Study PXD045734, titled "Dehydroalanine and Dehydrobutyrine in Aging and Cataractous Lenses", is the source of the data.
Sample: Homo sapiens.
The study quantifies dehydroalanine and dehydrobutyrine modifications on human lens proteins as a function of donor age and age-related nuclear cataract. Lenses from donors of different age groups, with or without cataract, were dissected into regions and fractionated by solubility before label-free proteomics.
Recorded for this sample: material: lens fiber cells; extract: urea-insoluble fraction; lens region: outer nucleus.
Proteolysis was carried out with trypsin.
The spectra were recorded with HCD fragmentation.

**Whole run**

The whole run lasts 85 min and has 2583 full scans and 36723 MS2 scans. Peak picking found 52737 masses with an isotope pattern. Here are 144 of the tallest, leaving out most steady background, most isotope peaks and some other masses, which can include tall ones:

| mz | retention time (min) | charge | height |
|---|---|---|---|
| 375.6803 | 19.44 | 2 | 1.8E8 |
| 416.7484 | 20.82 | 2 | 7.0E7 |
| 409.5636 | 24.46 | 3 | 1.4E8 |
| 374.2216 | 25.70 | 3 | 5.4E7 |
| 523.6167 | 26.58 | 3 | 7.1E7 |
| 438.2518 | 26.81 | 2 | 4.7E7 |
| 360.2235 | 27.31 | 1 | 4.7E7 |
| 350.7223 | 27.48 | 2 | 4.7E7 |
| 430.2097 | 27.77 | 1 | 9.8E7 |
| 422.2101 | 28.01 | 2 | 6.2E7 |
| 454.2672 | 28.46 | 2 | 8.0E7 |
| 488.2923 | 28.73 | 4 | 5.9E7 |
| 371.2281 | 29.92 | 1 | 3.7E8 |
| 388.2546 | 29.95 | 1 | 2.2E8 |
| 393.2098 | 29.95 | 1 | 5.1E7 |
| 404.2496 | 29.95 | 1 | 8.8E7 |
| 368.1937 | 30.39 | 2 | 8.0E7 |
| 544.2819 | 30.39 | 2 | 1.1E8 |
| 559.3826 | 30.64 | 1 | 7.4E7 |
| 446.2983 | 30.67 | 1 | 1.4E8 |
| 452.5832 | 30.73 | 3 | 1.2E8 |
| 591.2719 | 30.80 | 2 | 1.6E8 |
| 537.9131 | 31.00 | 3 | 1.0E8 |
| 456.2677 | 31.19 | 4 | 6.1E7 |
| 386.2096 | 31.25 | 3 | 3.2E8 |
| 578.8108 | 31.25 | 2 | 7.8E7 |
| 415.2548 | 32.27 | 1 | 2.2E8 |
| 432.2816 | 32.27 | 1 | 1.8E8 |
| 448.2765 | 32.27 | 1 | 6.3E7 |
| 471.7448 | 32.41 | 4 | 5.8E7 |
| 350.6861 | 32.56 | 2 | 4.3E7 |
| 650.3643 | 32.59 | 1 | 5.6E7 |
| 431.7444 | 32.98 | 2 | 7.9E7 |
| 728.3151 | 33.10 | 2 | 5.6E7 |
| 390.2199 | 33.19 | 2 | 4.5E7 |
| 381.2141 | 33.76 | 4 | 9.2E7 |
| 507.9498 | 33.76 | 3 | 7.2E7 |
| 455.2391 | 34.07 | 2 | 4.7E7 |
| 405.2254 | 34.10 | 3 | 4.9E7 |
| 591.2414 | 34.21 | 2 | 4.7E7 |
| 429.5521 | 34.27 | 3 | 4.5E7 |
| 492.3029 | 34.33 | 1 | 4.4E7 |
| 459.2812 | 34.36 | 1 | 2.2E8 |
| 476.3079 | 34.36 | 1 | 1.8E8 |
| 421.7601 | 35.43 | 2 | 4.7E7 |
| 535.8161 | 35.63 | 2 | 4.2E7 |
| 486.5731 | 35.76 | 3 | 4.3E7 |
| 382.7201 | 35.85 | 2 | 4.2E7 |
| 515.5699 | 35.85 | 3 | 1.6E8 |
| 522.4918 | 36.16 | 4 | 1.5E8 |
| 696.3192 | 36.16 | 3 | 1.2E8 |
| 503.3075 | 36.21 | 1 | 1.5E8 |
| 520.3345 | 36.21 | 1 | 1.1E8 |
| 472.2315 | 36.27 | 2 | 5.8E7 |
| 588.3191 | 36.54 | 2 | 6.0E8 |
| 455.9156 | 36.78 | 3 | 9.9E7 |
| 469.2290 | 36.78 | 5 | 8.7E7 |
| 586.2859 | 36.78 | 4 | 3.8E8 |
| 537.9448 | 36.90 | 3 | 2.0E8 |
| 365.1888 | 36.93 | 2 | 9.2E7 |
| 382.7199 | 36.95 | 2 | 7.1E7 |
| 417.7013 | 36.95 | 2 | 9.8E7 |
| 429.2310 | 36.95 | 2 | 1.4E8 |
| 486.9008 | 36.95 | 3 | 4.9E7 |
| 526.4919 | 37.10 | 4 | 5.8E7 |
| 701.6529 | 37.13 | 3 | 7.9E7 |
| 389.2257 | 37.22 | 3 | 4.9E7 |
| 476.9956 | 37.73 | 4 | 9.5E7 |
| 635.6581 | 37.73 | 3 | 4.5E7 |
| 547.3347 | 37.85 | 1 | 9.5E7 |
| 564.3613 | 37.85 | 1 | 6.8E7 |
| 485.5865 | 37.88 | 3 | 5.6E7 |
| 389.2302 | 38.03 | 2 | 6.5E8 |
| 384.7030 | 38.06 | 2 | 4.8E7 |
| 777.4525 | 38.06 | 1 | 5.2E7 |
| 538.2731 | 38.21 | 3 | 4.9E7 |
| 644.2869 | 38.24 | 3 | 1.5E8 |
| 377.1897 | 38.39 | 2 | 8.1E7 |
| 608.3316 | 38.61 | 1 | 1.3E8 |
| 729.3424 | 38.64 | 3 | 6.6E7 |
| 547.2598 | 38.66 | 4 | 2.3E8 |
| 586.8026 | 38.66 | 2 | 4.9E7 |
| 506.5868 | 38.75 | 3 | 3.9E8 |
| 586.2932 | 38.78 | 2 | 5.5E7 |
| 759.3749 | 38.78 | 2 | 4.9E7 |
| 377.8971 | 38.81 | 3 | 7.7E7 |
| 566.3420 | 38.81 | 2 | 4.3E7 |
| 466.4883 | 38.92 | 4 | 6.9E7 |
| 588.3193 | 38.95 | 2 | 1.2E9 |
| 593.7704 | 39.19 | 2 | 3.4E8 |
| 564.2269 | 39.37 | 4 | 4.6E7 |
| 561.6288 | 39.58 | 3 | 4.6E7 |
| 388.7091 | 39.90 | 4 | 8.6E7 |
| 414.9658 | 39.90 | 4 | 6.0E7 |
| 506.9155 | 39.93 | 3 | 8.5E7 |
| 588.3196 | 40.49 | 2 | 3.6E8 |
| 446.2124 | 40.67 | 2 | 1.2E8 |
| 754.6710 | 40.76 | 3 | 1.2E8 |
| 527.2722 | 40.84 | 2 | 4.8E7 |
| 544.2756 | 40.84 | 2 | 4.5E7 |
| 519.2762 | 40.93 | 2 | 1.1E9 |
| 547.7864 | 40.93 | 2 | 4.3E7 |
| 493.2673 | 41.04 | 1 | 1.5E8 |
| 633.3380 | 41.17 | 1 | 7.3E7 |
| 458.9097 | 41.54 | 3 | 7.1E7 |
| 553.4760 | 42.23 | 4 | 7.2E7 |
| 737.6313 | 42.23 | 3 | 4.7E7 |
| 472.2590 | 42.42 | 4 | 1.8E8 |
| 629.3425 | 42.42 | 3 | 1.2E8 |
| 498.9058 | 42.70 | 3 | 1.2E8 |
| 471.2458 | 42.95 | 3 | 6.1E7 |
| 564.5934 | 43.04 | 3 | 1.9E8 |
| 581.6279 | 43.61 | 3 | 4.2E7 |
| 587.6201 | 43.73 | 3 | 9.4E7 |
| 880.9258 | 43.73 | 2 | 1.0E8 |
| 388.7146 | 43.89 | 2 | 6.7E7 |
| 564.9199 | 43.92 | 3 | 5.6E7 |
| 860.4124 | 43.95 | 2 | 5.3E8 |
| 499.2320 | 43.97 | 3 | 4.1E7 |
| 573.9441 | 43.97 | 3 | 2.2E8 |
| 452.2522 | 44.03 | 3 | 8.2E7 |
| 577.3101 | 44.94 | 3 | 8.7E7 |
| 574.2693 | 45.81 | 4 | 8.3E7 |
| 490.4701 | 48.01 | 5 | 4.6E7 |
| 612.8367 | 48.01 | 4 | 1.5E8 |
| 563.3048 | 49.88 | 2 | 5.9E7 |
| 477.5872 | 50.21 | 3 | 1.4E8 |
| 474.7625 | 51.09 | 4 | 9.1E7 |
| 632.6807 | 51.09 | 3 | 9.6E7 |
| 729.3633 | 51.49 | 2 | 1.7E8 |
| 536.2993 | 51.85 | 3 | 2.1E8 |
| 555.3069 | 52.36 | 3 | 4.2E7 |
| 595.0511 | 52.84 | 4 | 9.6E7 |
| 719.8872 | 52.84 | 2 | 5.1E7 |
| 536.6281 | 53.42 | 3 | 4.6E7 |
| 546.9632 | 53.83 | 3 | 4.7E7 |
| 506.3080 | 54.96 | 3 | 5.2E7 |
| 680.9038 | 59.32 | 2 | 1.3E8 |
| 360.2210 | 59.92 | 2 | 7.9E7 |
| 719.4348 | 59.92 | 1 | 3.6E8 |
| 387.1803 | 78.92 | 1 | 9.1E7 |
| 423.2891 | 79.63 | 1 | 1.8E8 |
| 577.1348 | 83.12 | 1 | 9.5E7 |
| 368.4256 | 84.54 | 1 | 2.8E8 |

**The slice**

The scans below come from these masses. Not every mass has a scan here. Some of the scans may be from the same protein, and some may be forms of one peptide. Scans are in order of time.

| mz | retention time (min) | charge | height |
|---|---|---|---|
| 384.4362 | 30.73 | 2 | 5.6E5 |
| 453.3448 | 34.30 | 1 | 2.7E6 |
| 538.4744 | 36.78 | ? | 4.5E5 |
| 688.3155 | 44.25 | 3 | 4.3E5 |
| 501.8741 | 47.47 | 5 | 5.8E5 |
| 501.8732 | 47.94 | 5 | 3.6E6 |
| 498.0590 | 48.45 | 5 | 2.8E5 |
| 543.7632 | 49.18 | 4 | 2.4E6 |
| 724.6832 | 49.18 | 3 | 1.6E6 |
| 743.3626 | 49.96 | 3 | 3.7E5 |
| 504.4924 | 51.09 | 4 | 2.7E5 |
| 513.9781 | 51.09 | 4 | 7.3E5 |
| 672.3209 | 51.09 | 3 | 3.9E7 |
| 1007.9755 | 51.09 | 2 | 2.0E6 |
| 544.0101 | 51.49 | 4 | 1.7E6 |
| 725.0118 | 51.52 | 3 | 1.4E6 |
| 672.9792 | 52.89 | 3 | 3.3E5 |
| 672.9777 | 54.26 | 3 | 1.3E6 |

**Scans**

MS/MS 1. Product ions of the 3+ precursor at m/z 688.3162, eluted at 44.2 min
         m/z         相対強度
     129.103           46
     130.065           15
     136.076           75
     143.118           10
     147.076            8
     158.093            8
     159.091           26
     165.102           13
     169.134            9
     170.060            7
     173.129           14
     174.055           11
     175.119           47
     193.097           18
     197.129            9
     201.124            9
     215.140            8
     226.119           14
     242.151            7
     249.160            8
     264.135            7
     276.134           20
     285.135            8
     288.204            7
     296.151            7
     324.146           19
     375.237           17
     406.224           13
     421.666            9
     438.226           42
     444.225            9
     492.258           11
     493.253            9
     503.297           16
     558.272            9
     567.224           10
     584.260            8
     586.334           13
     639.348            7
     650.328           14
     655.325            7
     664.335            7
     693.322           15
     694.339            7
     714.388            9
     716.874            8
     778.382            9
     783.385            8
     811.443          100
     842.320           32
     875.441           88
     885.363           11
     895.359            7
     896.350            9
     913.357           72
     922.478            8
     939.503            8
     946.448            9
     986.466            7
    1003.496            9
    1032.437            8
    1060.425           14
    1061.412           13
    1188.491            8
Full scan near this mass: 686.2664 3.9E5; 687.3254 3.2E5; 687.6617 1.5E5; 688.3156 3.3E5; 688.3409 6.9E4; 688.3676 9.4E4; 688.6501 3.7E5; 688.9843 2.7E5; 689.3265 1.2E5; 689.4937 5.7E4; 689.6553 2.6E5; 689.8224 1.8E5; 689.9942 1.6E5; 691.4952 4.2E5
Fragment matches:
- y1, 175.119
- y2, 288.204
- y3, 375.237
- y4, 503.297
- y5, 650.328
- y6, 778.382
- y7, 875.441
- y7^2, 438.226
- y8, 1003.496
- b2, 324.146
- b4, 567.224
- b6, 842.320
- b6^2, 421.666
- b7, 913.357
- b8, 1060.425
- b9, 1188.491
- y1-NH3, 158.093
- y5-CH4SO, 586.334
- y6-CH4SO, 714.388
- y7-CH4SO, 811.443
- y7-CH4SO^2, 406.224
- y8-CH4SO, 939.503
- y8-NH3, 986.466
- y8-H2O^2, 493.253
- b7-H2O, 895.359
- a2, 296.151
- a7, 885.363
- a8, 1032.437
- int(SL-CO), 173.129
- int(SL), 201.124
- int(QP), 226.119
- int(FQ), 276.134
- int(AFQP), 444.225
- Imm-W, 159.091
Proposed sequence: HWNEW[Dioxidation]GAFQPQM[Oxidation]QSLR
Estimated probability: 0.85

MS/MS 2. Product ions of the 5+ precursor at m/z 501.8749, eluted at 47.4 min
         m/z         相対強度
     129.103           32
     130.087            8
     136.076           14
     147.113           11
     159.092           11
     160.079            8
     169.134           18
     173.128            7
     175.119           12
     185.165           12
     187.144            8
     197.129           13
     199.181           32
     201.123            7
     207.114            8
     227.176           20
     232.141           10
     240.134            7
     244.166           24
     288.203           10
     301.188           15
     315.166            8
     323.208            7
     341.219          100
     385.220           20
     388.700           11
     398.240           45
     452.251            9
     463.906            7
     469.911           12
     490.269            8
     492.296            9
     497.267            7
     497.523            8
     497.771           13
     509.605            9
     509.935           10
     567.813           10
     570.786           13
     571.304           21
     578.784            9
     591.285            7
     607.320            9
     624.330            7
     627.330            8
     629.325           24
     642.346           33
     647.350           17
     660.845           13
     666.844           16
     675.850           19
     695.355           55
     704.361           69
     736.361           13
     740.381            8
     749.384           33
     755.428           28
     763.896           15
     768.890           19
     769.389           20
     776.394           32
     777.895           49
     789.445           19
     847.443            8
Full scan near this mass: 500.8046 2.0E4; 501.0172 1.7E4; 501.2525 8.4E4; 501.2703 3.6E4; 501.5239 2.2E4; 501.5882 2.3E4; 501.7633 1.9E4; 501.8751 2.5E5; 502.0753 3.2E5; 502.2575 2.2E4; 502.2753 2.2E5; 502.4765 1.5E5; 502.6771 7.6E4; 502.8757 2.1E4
Fragment matches:
- y1, 147.113
- y2, 244.166
- y3, 341.219
- y5, 571.304
- y6, 642.346
- y7, 755.428
- b3, 385.220
- b8^2, 567.813
- b10^2, 660.845
- b11^2, 704.361
- b11^3, 469.911
- b12^2, 777.895
- y1-H2O, 129.103
- y1-NH3, 130.087
- y3-H2O, 323.208
- y4-H2O, 452.251
- y6-H2O, 624.330
- b11-H2O^2, 695.355
- b12-H2O^2, 768.890
- b12-NH3^2, 769.389
- int(PV-CO), 169.134
- int(PV), 197.129
- Imm-W, 159.092
Proposed sequence: LRDK[Carbamidomethyl]QWHLEGSFPVLATEPPK
Estimated probability: 0.35
Alternatives: LRDKQWH[Carbamidomethyl]LEGSFPVLATEPPK 0.30
Localization is not certain.

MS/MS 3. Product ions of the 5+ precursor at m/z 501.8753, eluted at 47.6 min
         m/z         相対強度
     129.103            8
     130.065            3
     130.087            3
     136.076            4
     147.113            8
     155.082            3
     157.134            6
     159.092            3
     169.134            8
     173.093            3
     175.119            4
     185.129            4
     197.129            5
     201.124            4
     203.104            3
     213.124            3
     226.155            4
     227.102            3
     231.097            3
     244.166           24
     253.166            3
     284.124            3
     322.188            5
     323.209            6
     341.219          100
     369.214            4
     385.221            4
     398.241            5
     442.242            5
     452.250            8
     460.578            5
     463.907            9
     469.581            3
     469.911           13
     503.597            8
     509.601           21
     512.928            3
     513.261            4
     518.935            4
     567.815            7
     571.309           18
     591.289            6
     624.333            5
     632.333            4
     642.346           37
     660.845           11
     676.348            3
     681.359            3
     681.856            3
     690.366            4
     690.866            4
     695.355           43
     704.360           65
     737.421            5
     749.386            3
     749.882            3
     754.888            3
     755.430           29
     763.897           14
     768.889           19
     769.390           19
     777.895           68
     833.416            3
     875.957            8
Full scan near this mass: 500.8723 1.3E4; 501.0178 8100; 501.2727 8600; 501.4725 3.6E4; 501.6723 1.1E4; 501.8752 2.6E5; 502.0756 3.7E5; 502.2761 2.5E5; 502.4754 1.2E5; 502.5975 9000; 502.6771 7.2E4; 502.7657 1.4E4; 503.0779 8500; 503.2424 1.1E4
Fragment matches:
- y1, 147.113
- y2, 244.166
- y3, 341.219
- y5, 571.309
- y6, 642.346
- y7, 755.430
- b3, 385.221
- b8^2, 567.815
- b9^2, 632.333
- b10^2, 660.845
- b11^2, 704.360
- b11^3, 469.911
- b12^2, 777.895
- b12^3, 518.935
- b14^2, 875.957
- y1-H2O, 129.103
- y1-NH3, 130.087
- y2-H2O, 226.155
- y3-H2O, 323.209
- y4-H2O, 452.250
- y6-H2O, 624.333
- y7-H2O, 737.421
- y7-H2O^2, 369.214
- b2-NH3, 253.166
- b11-H2O^2, 695.355
- b12-H2O^2, 768.889
- int(AT-H2O), 155.082
- int(LA-CO), 157.134
- int(PV-CO), 169.134
- int(AT), 173.093
- int(LA), 185.129
- int(PV), 197.129
- int(TE-CO), 203.104
- int(EP), 227.102
- int(TE), 231.097
- Imm-W, 159.092
- b12-H2O^2 iso1, 769.390
Proposed sequence: LRDK[Carbamidomethyl]QWHLEGSFPVLATEPPK
Estimated probability: 0.30
Alternatives: LRDKQWH[Carbamidomethyl]LEGSFPVLATEPPK 0.20; LRD[Carbamidomethyl]KQWHLEGSFPVLATEPPK 0.15; [Carbamidomethyl]-LRDKQWHLEGSFPVLATEPPK 0.05
Localization is not certain.

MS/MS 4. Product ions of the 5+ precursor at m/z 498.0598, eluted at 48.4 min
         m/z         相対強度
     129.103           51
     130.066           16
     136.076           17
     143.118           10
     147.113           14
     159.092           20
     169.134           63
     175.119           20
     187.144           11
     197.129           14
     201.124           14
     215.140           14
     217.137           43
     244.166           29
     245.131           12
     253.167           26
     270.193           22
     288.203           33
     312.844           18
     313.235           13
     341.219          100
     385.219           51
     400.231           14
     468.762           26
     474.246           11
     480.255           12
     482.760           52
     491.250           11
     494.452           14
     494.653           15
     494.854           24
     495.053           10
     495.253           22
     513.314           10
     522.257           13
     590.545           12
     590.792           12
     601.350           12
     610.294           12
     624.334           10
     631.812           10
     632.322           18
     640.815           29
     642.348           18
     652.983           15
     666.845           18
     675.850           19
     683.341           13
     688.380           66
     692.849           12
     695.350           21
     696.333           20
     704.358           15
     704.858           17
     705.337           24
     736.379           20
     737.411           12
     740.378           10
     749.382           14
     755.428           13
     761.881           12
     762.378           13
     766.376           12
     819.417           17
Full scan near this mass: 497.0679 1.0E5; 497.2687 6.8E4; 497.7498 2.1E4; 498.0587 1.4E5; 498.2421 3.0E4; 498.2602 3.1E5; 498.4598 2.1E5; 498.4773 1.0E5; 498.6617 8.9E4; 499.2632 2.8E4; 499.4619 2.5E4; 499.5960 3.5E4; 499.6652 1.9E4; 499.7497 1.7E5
Fragment matches: nothing assigned
Proposed sequence: unassigned

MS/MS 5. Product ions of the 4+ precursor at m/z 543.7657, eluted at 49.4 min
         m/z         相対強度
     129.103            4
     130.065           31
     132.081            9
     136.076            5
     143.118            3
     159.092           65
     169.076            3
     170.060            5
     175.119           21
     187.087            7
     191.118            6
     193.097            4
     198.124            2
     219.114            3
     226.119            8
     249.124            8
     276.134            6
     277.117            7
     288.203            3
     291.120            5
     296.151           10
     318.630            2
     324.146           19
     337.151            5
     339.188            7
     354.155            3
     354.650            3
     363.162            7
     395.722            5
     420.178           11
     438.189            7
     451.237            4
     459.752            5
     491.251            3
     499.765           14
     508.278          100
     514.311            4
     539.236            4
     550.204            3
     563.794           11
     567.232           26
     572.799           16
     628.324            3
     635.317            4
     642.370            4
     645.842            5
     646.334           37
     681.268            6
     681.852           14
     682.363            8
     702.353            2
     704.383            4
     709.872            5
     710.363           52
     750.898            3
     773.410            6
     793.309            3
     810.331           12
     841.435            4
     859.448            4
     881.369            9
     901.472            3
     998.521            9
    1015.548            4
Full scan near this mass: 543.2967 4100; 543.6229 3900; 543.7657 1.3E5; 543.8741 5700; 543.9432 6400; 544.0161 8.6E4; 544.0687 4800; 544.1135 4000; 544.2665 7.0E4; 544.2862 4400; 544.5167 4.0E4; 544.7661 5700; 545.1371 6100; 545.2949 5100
Against scan 1, the neutral mass is about 109.11 Da heavier. Shared peaks include that scan's b2, b4 and y1.
Fragment matches:
- y1, 175.119
- y6^2, 395.722
- y7^2, 459.752
- y8, 1015.548
- y8^2, 508.278
- y8^3, 339.188
- y9^2, 572.799
- y10^2, 646.334
- y11^2, 681.852
- y12^2, 710.363
- b2, 324.146
- b3, 438.189
- b4, 567.232
- b6, 810.331
- b7, 881.369
- y4-NH3, 514.311
- y5-NH3, 642.370
- y6-NH3, 773.410
- y7-NH3, 901.472
- y7-NH3^2, 451.237
- y8-NH3, 998.521
- y8-NH3^2, 499.765
- y9-H2O^2, 563.794
- b3-H2O, 420.178
- b4-NH3, 550.204
- b6-NH3, 793.309
- a2, 296.151
- a4, 539.236
- int(AF-CO), 191.118
- int(PQ-CO), 198.124
- int(AF), 219.114
- int(PQ), 226.119
- int(FQ[Deamidated]-CO), 249.124
- int(GAF), 276.134
- int(FQ[Deamidated]), 277.117
- Imm-W, 159.092
Proposed sequence: HWNEWGAFQ[Deamidated]PQMQSLRR
Estimated probability: 0.99

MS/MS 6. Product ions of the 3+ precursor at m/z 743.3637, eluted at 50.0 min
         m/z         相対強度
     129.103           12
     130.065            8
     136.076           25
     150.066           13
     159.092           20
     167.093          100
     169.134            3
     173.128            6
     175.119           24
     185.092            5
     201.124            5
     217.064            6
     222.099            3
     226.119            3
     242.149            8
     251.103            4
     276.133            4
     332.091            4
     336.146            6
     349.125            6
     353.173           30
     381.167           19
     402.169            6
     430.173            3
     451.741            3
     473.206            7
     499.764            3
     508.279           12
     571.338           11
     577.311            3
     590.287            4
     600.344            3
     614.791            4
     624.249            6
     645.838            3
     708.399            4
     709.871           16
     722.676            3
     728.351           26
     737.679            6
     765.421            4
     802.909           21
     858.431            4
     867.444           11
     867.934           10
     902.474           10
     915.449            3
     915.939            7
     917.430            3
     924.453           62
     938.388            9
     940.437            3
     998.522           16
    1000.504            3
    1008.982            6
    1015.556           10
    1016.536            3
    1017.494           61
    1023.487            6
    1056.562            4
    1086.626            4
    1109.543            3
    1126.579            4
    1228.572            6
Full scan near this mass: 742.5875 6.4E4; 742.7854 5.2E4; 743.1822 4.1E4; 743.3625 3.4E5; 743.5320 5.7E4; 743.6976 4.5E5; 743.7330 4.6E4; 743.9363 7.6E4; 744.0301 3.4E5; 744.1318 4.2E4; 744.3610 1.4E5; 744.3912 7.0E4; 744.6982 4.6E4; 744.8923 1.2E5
Relative to scan 5, this peptide measures about 56.04 Da heavier. The peaks in common include scan 5's y1, y8 and y8^2. Moved by the same mass, divided by the ion's charge: scan 5's y11^2 to 709.871 (y12^2 here).
Fragment matches:
- y1, 175.119
- y8, 1015.556
- y8^2, 508.279
- y10^2, 645.838
- y12^2, 709.871
- y13^2, 802.909
- y14^2, 867.444
- y15^2, 924.453
- y16^2, 1017.494
- b2, 381.167
- b4, 624.249
- b7, 938.388
- y8-NH3, 998.522
- y8-NH3^2, 499.764
- y9-NH3, 1126.579
- y14-H2O^2, 858.431
- y15-H2O^2, 915.449
- y15-NH3^2, 915.939
- y16-NH3^2, 1008.982
- b15-H2O^2, 940.437
- a1, 167.093
- a2, 353.173
- precursor-NH3^3, 737.679
- int(SL-CO), 173.128
- int(SL), 201.124
- int(QP), 226.119
- int(FQ), 276.133
- int(WNE), 430.173
- Imm-W, 159.092
Proposed sequence: H[Carbamidomethyl]WNEWGAFQPQMQSLRR
Estimated probability: 0.65
Alternatives: [Carbamidomethyl]-HWNEWGAFQPQMQSLRR 0.25
Localization is not certain.

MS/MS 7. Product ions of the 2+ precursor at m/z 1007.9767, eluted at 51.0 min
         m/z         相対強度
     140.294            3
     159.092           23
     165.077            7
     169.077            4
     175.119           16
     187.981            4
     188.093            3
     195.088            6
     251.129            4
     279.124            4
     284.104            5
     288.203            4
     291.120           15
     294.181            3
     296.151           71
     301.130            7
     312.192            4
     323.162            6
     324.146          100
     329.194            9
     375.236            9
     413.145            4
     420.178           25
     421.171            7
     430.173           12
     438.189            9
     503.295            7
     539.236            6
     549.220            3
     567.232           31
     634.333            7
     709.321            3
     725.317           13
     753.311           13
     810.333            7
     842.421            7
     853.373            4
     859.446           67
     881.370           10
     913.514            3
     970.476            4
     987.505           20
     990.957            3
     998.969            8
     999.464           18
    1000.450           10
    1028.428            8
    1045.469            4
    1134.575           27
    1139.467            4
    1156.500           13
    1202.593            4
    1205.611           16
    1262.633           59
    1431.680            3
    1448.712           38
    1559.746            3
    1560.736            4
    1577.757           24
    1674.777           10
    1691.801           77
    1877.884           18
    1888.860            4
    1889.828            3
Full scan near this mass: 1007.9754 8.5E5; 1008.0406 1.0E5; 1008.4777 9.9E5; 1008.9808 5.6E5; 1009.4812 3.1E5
Against scan 1, this peptide measures about 47.99 Da lighter. Recurring here: scan 1's b2, b4, y1, y2, y3 and y4.
Fragment matches:
- y1, 175.119
- y2, 288.203
- y3, 375.236
- y4, 503.295
- y5, 634.333
- y7, 859.446
- y8, 987.505
- y9, 1134.575
- y10, 1205.611
- y11, 1262.633
- y12, 1448.712
- y13, 1577.757
- y14, 1691.801
- y15, 1877.884
- b2, 324.146
- b3, 438.189
- b4, 567.232
- b5, 753.311
- b6, 810.333
- b7, 881.370
- b9, 1156.500
- y7-NH3, 842.421
- y8-NH3, 970.476
- y12-NH3, 1431.680
- y13-H2O, 1559.746
- y13-NH3, 1560.736
- y14-NH3, 1674.777
- b3-H2O, 420.178
- b4-H2O, 549.220
- b9-NH3, 1139.467
- a2, 296.151
- a4, 539.236
- a5, 725.317
- a7, 853.373
- precursor-H2O^2, 998.969
- precursor-NH3^2, 999.464
- int(WN), 301.130
- int(WNE), 430.173
- Imm-W, 159.092
Proposed sequence: HWNEWGAFQPQMQSLR
Estimated probability: 0.99

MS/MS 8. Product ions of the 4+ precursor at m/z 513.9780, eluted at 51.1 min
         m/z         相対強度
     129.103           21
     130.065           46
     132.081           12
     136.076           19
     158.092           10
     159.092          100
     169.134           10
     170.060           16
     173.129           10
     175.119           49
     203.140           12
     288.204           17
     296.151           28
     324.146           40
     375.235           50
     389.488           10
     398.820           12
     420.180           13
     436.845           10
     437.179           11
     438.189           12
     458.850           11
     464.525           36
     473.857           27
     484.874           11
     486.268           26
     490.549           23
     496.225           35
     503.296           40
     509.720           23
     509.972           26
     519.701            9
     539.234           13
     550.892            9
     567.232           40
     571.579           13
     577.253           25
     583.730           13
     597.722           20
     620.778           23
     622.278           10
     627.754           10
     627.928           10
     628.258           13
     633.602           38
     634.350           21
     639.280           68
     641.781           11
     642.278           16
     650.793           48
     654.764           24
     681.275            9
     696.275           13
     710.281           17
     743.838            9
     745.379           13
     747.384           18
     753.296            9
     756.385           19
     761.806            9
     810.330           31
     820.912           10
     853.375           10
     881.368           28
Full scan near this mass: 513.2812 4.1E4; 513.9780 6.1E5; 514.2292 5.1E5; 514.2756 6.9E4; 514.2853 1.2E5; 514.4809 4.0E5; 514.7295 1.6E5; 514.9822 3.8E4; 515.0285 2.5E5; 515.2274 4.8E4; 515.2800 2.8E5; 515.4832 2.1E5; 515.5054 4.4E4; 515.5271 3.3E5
Fragment matches: nothing assigned
Proposed sequence: not identified

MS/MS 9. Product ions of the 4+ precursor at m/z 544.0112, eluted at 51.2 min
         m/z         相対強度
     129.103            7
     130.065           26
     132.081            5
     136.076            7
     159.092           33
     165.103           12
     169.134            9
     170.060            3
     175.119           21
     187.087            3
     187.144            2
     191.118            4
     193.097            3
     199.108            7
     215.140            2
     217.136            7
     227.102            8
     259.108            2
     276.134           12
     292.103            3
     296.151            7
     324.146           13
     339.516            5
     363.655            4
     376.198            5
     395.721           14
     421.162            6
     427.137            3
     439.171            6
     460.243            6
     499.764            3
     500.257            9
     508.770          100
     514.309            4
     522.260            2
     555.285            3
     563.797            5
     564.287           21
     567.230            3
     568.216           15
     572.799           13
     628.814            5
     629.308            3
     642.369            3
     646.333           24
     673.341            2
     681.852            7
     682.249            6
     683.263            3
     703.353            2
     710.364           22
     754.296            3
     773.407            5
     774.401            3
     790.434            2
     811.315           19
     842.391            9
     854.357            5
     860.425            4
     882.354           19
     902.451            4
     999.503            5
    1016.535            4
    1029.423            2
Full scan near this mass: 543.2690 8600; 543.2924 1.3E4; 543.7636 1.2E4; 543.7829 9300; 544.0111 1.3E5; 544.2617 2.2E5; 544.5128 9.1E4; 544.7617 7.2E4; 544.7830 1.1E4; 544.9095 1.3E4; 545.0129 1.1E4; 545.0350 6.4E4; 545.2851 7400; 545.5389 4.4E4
Against scan 5, the neutral mass is about 0.98 Da heavier. The peaks in common include that scan's b2, y1, y6^2, y9^2, y10^2, y11^2 and y12^2. Shifted by that mass, divided by the ion's charge: scan 5's b3 to 439.171, b4 to 568.216, b6 to 811.315, b7 to 882.354, y7^2 to 460.243.
Fragment matches:
- y1, 175.119
- y6, 790.434
- y6^2, 395.721
- y7^2, 460.243
- y8, 1016.535
- y8^2, 508.770
- y8^3, 339.516
- y9^2, 572.799
- y10^2, 646.333
- y11^2, 681.852
- y12^2, 710.364
- b2, 324.146
- b3, 439.171
- b4, 568.216
- b5, 754.296
- b6, 811.315
- b7, 882.354
- b8, 1029.423
- y4-NH3, 514.309
- y5-NH3, 642.369
- y6-NH3, 773.407
- y7-NH3, 902.451
- y8-NH3, 999.503
- y8-H2O^2, 499.764
- y8-NH3^2, 500.257
- y9-H2O^2, 563.797
- y9-NH3^2, 564.287
- y11-NH3^2, 673.341
- b3-H2O, 421.162
- a2, 296.151
- a7, 854.357
- int(PQ[Deamidated]-CO), 199.108
- int(PQ[Deamidated]), 227.102
- int(FQ), 276.134
- Imm-W, 159.092
Proposed sequence: HWN[Deamidated]EWGAFQPQ[Deamidated]MQSLRR
Estimated probability: 0.98

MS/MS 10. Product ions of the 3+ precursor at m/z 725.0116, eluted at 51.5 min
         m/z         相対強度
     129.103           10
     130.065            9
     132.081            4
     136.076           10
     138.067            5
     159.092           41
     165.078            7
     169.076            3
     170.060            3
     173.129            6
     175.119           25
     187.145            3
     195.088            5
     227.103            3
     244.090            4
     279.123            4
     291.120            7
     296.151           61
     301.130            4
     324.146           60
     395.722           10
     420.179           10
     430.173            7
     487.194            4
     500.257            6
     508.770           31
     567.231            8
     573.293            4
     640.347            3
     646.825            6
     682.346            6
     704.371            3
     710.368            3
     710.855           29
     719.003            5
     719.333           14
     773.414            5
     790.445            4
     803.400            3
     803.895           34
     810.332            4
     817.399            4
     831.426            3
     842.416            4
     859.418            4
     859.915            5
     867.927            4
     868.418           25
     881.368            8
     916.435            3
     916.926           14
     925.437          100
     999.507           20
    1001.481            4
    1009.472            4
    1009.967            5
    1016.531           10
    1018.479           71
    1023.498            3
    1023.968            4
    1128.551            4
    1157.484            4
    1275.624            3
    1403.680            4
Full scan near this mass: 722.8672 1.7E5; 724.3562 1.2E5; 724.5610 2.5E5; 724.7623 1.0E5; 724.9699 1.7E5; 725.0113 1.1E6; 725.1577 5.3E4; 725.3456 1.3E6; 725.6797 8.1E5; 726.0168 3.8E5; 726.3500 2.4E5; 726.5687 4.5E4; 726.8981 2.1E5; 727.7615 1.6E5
Same neutral mass as scan 9, in a different charge state and at about the same time. A modification may sit on another residue here, which would move the fragments between the two sites. Recurring here: scan 9's b2, y1, y6^2, y8 and y8^2.
Fragment matches:
- y1, 175.119
- y6^2, 395.722
- y8, 1016.531
- y8^2, 508.770
- y9^2, 573.293
- y10^2, 646.825
- y11^2, 682.346
- y12^2, 710.855
- y13^2, 803.895
- y14^2, 868.418
- y15^2, 925.437
- y16^2, 1018.479
- b2, 324.146
- b4, 567.231
- b6, 810.332
- b7, 881.368
- b9, 1157.484
- y6-NH3, 773.414
- y8-NH3, 999.507
- y8-NH3^2, 500.257
- y9-NH3, 1128.551
- y10-NH3, 1275.624
- y12-NH3, 1403.680
- y14-H2O^2, 859.418
- y15-H2O^2, 916.435
- y15-NH3^2, 916.926
- y16-H2O^2, 1009.472
- y16-NH3^2, 1009.967
- b3-H2O, 420.179
- a2, 296.151
- precursor-H2O^3, 719.003
- precursor-NH3^3, 719.333
- int(Q[Deamidated]P), 227.103
- int(WN), 301.130
- int(WNE), 430.173
- int(NEWG), 487.194
- Imm-W, 159.092
- y14-H2O^2 iso1, 859.915
Proposed sequence: HWNEWGAFQ[Deamidated]PQ[Deamidated]MQSLRR
Estimated probability: 0.98

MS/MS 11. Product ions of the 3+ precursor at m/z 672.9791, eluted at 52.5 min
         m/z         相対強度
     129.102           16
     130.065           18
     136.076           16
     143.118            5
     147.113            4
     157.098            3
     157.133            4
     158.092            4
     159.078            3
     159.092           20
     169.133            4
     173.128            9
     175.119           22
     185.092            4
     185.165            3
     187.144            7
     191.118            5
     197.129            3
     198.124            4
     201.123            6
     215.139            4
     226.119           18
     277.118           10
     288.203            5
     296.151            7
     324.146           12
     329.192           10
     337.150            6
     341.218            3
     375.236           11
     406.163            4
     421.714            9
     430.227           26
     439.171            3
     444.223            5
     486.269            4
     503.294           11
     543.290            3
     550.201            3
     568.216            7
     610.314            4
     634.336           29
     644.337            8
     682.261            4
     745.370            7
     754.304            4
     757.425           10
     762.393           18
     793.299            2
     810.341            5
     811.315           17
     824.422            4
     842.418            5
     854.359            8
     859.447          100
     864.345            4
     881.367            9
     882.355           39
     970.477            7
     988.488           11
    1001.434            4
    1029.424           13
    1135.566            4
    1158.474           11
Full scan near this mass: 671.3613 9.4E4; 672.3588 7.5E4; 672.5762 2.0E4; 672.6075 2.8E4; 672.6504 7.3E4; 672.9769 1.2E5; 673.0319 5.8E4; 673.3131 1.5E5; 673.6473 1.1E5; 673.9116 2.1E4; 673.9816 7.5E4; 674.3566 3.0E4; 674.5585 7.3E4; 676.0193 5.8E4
Against scan 7, this peptide measures about 1.98 Da heavier. The peaks in common include scan 7's b2, y1, y2, y3, y4, y5 and y7. Moved by the same mass: that scan's b9 to 1158.474.
Fragment matches:
- y1, 175.119
- y2, 288.203
- y3, 375.236
- y4, 503.294
- y5, 634.336
- y6, 762.393
- y7, 859.447
- y7^2, 430.227
- y8, 988.488
- y9, 1135.566
- b2, 324.146
- b3, 439.171
- b4, 568.216
- b6, 811.315
- b6^2, 406.163
- b7, 882.355
- b8, 1029.424
- b9, 1158.474
- y1-NH3, 158.092
- y4-NH3, 486.269
- y6-NH3, 745.370
- y7-NH3, 842.418
- y7-NH3^2, 421.714
- y8-H2O, 970.477
- b4-H2O, 550.201
- b7-H2O, 864.345
- a2, 296.151
- a7, 854.359
- a8, 1001.434
- int(SL-CO), 173.128
- int(PQ-CO), 198.124
- int(SL), 201.123
- int(PQ), 226.119
- int(FQ[Deamidated]), 277.118
- Imm-W, 159.092
Proposed sequence: HWN[Deamidated]EWGAFQ[Deamidated]PQMQSLR
Estimated probability: 0.98

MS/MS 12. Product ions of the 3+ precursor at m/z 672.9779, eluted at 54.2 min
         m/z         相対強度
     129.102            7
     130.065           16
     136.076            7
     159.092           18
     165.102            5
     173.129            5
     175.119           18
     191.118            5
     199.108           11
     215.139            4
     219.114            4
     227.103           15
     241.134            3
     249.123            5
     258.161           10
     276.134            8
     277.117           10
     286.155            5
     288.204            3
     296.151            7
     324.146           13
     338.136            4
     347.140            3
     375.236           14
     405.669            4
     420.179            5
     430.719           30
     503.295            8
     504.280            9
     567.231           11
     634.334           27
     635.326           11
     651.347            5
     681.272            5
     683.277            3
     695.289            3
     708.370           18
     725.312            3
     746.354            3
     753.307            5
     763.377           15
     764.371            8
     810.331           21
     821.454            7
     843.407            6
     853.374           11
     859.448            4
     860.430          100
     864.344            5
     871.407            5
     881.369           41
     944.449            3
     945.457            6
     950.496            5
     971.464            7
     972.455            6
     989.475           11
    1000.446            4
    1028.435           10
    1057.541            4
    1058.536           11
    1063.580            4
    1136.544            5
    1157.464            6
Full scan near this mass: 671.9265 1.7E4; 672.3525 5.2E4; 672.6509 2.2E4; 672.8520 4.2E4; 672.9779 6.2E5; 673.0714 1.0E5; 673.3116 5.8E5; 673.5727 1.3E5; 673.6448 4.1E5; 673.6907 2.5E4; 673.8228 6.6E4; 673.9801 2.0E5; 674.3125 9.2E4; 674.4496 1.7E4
Same precursor as scan 11, but 2 min later. A modification may sit on another residue here, which would move the fragments between the two sites. Shared peaks include that scan's b2, y1, y2, y3, y4 and y5.
Fragment matches:
- y1, 175.119
- y2, 288.204
- y3, 375.236
- y4, 503.295
- y5, 634.334
- y6, 763.377
- y7, 860.430
- y7^2, 430.719
- y8, 989.475
- y9, 1136.544
- b2, 324.146
- b4, 567.231
- b5, 753.307
- b6, 810.331
- b6^2, 405.669
- b7, 881.369
- b8, 1028.435
- y6-NH3, 746.354
- y7-NH3, 843.407
- y8-H2O, 971.464
- y8-NH3, 972.455
- b3-H2O, 420.179
- b7-NH3, 864.344
- a2, 296.151
- a5, 725.312
- a7, 853.374
- a8, 1000.446
- int(AF-CO), 191.118
- int(Q[Deamidated]P-CO), 199.108
- int(AF), 219.114
- int(Q[Deamidated]P), 227.103
- int(FQ[Deamidated]-CO), 249.123
- int(GAF), 276.134
- int(FQ[Deamidated]), 277.117
- int(MQS), 347.140
- Imm-W, 159.092
Proposed sequence: HWNEWGAFQ[Deamidated]PQ[Deamidated]MQSLR
Estimated probability: 0.65
Alternatives: HWNEWGAFQ[Deamidated]PQMQ[Deamidated]SLR 0.30
Localization is not certain.

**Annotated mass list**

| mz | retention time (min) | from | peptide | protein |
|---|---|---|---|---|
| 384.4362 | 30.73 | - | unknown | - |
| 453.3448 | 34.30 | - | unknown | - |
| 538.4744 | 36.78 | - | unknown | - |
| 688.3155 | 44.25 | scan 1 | HWNEW[Dioxidation]GAFQPQM[Oxidation]QSLR | CRYBB1 |
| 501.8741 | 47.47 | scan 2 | LRDK[Carbamidomethyl]QWHLEGSFPVLATEPPK (only a guess) | CRYBB1, if the peptide is right |
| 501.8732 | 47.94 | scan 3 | LRDK[Carbamidomethyl]QWHLEGSFPVLATEPPK (only a guess) | CRYBB1, if the peptide is right |
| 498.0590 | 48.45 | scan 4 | unknown | - |
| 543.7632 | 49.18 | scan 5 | HWNEWGAFQ[Deamidated]PQMQSLRR | CRYBB1 |
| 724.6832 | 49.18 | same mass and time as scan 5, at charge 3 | HWNEWGAFQ[Deamidated]PQMQSLRR | CRYBB1 |
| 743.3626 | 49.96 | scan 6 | H[Carbamidomethyl]WNEWGAFQPQMQSLRR (site uncertain) | CRYBB1 |
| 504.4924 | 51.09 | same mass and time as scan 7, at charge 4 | HWNEWGAFQPQMQSLR | CRYBB1 |
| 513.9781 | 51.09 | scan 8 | unknown | - |
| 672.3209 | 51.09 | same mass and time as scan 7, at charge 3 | HWNEWGAFQPQMQSLR | CRYBB1 |
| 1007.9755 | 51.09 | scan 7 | HWNEWGAFQPQMQSLR | CRYBB1 |
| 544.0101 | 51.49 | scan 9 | HWN[Deamidated]EWGAFQPQ[Deamidated]MQSLRR | CRYBB1 |
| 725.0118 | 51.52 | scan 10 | HWNEWGAFQ[Deamidated]PQ[Deamidated]MQSLRR | CRYBB1 |
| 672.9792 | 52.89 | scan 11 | HWN[Deamidated]EWGAFQ[Deamidated]PQMQSLR | CRYBB1 |
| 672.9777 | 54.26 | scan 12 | HWNEWGAFQ[Deamidated]PQ[Deamidated]MQSLR (site uncertain) | CRYBB1 |

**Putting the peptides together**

- Scans 1, 5, 6, 7, 9, 10, 11 and 12: 2 peptides of Beta-crystallin B1 (CRYBB1, P53674). These scans cover residues 215-231 of its 252 residues. Scans 2 and 3 may belong here too.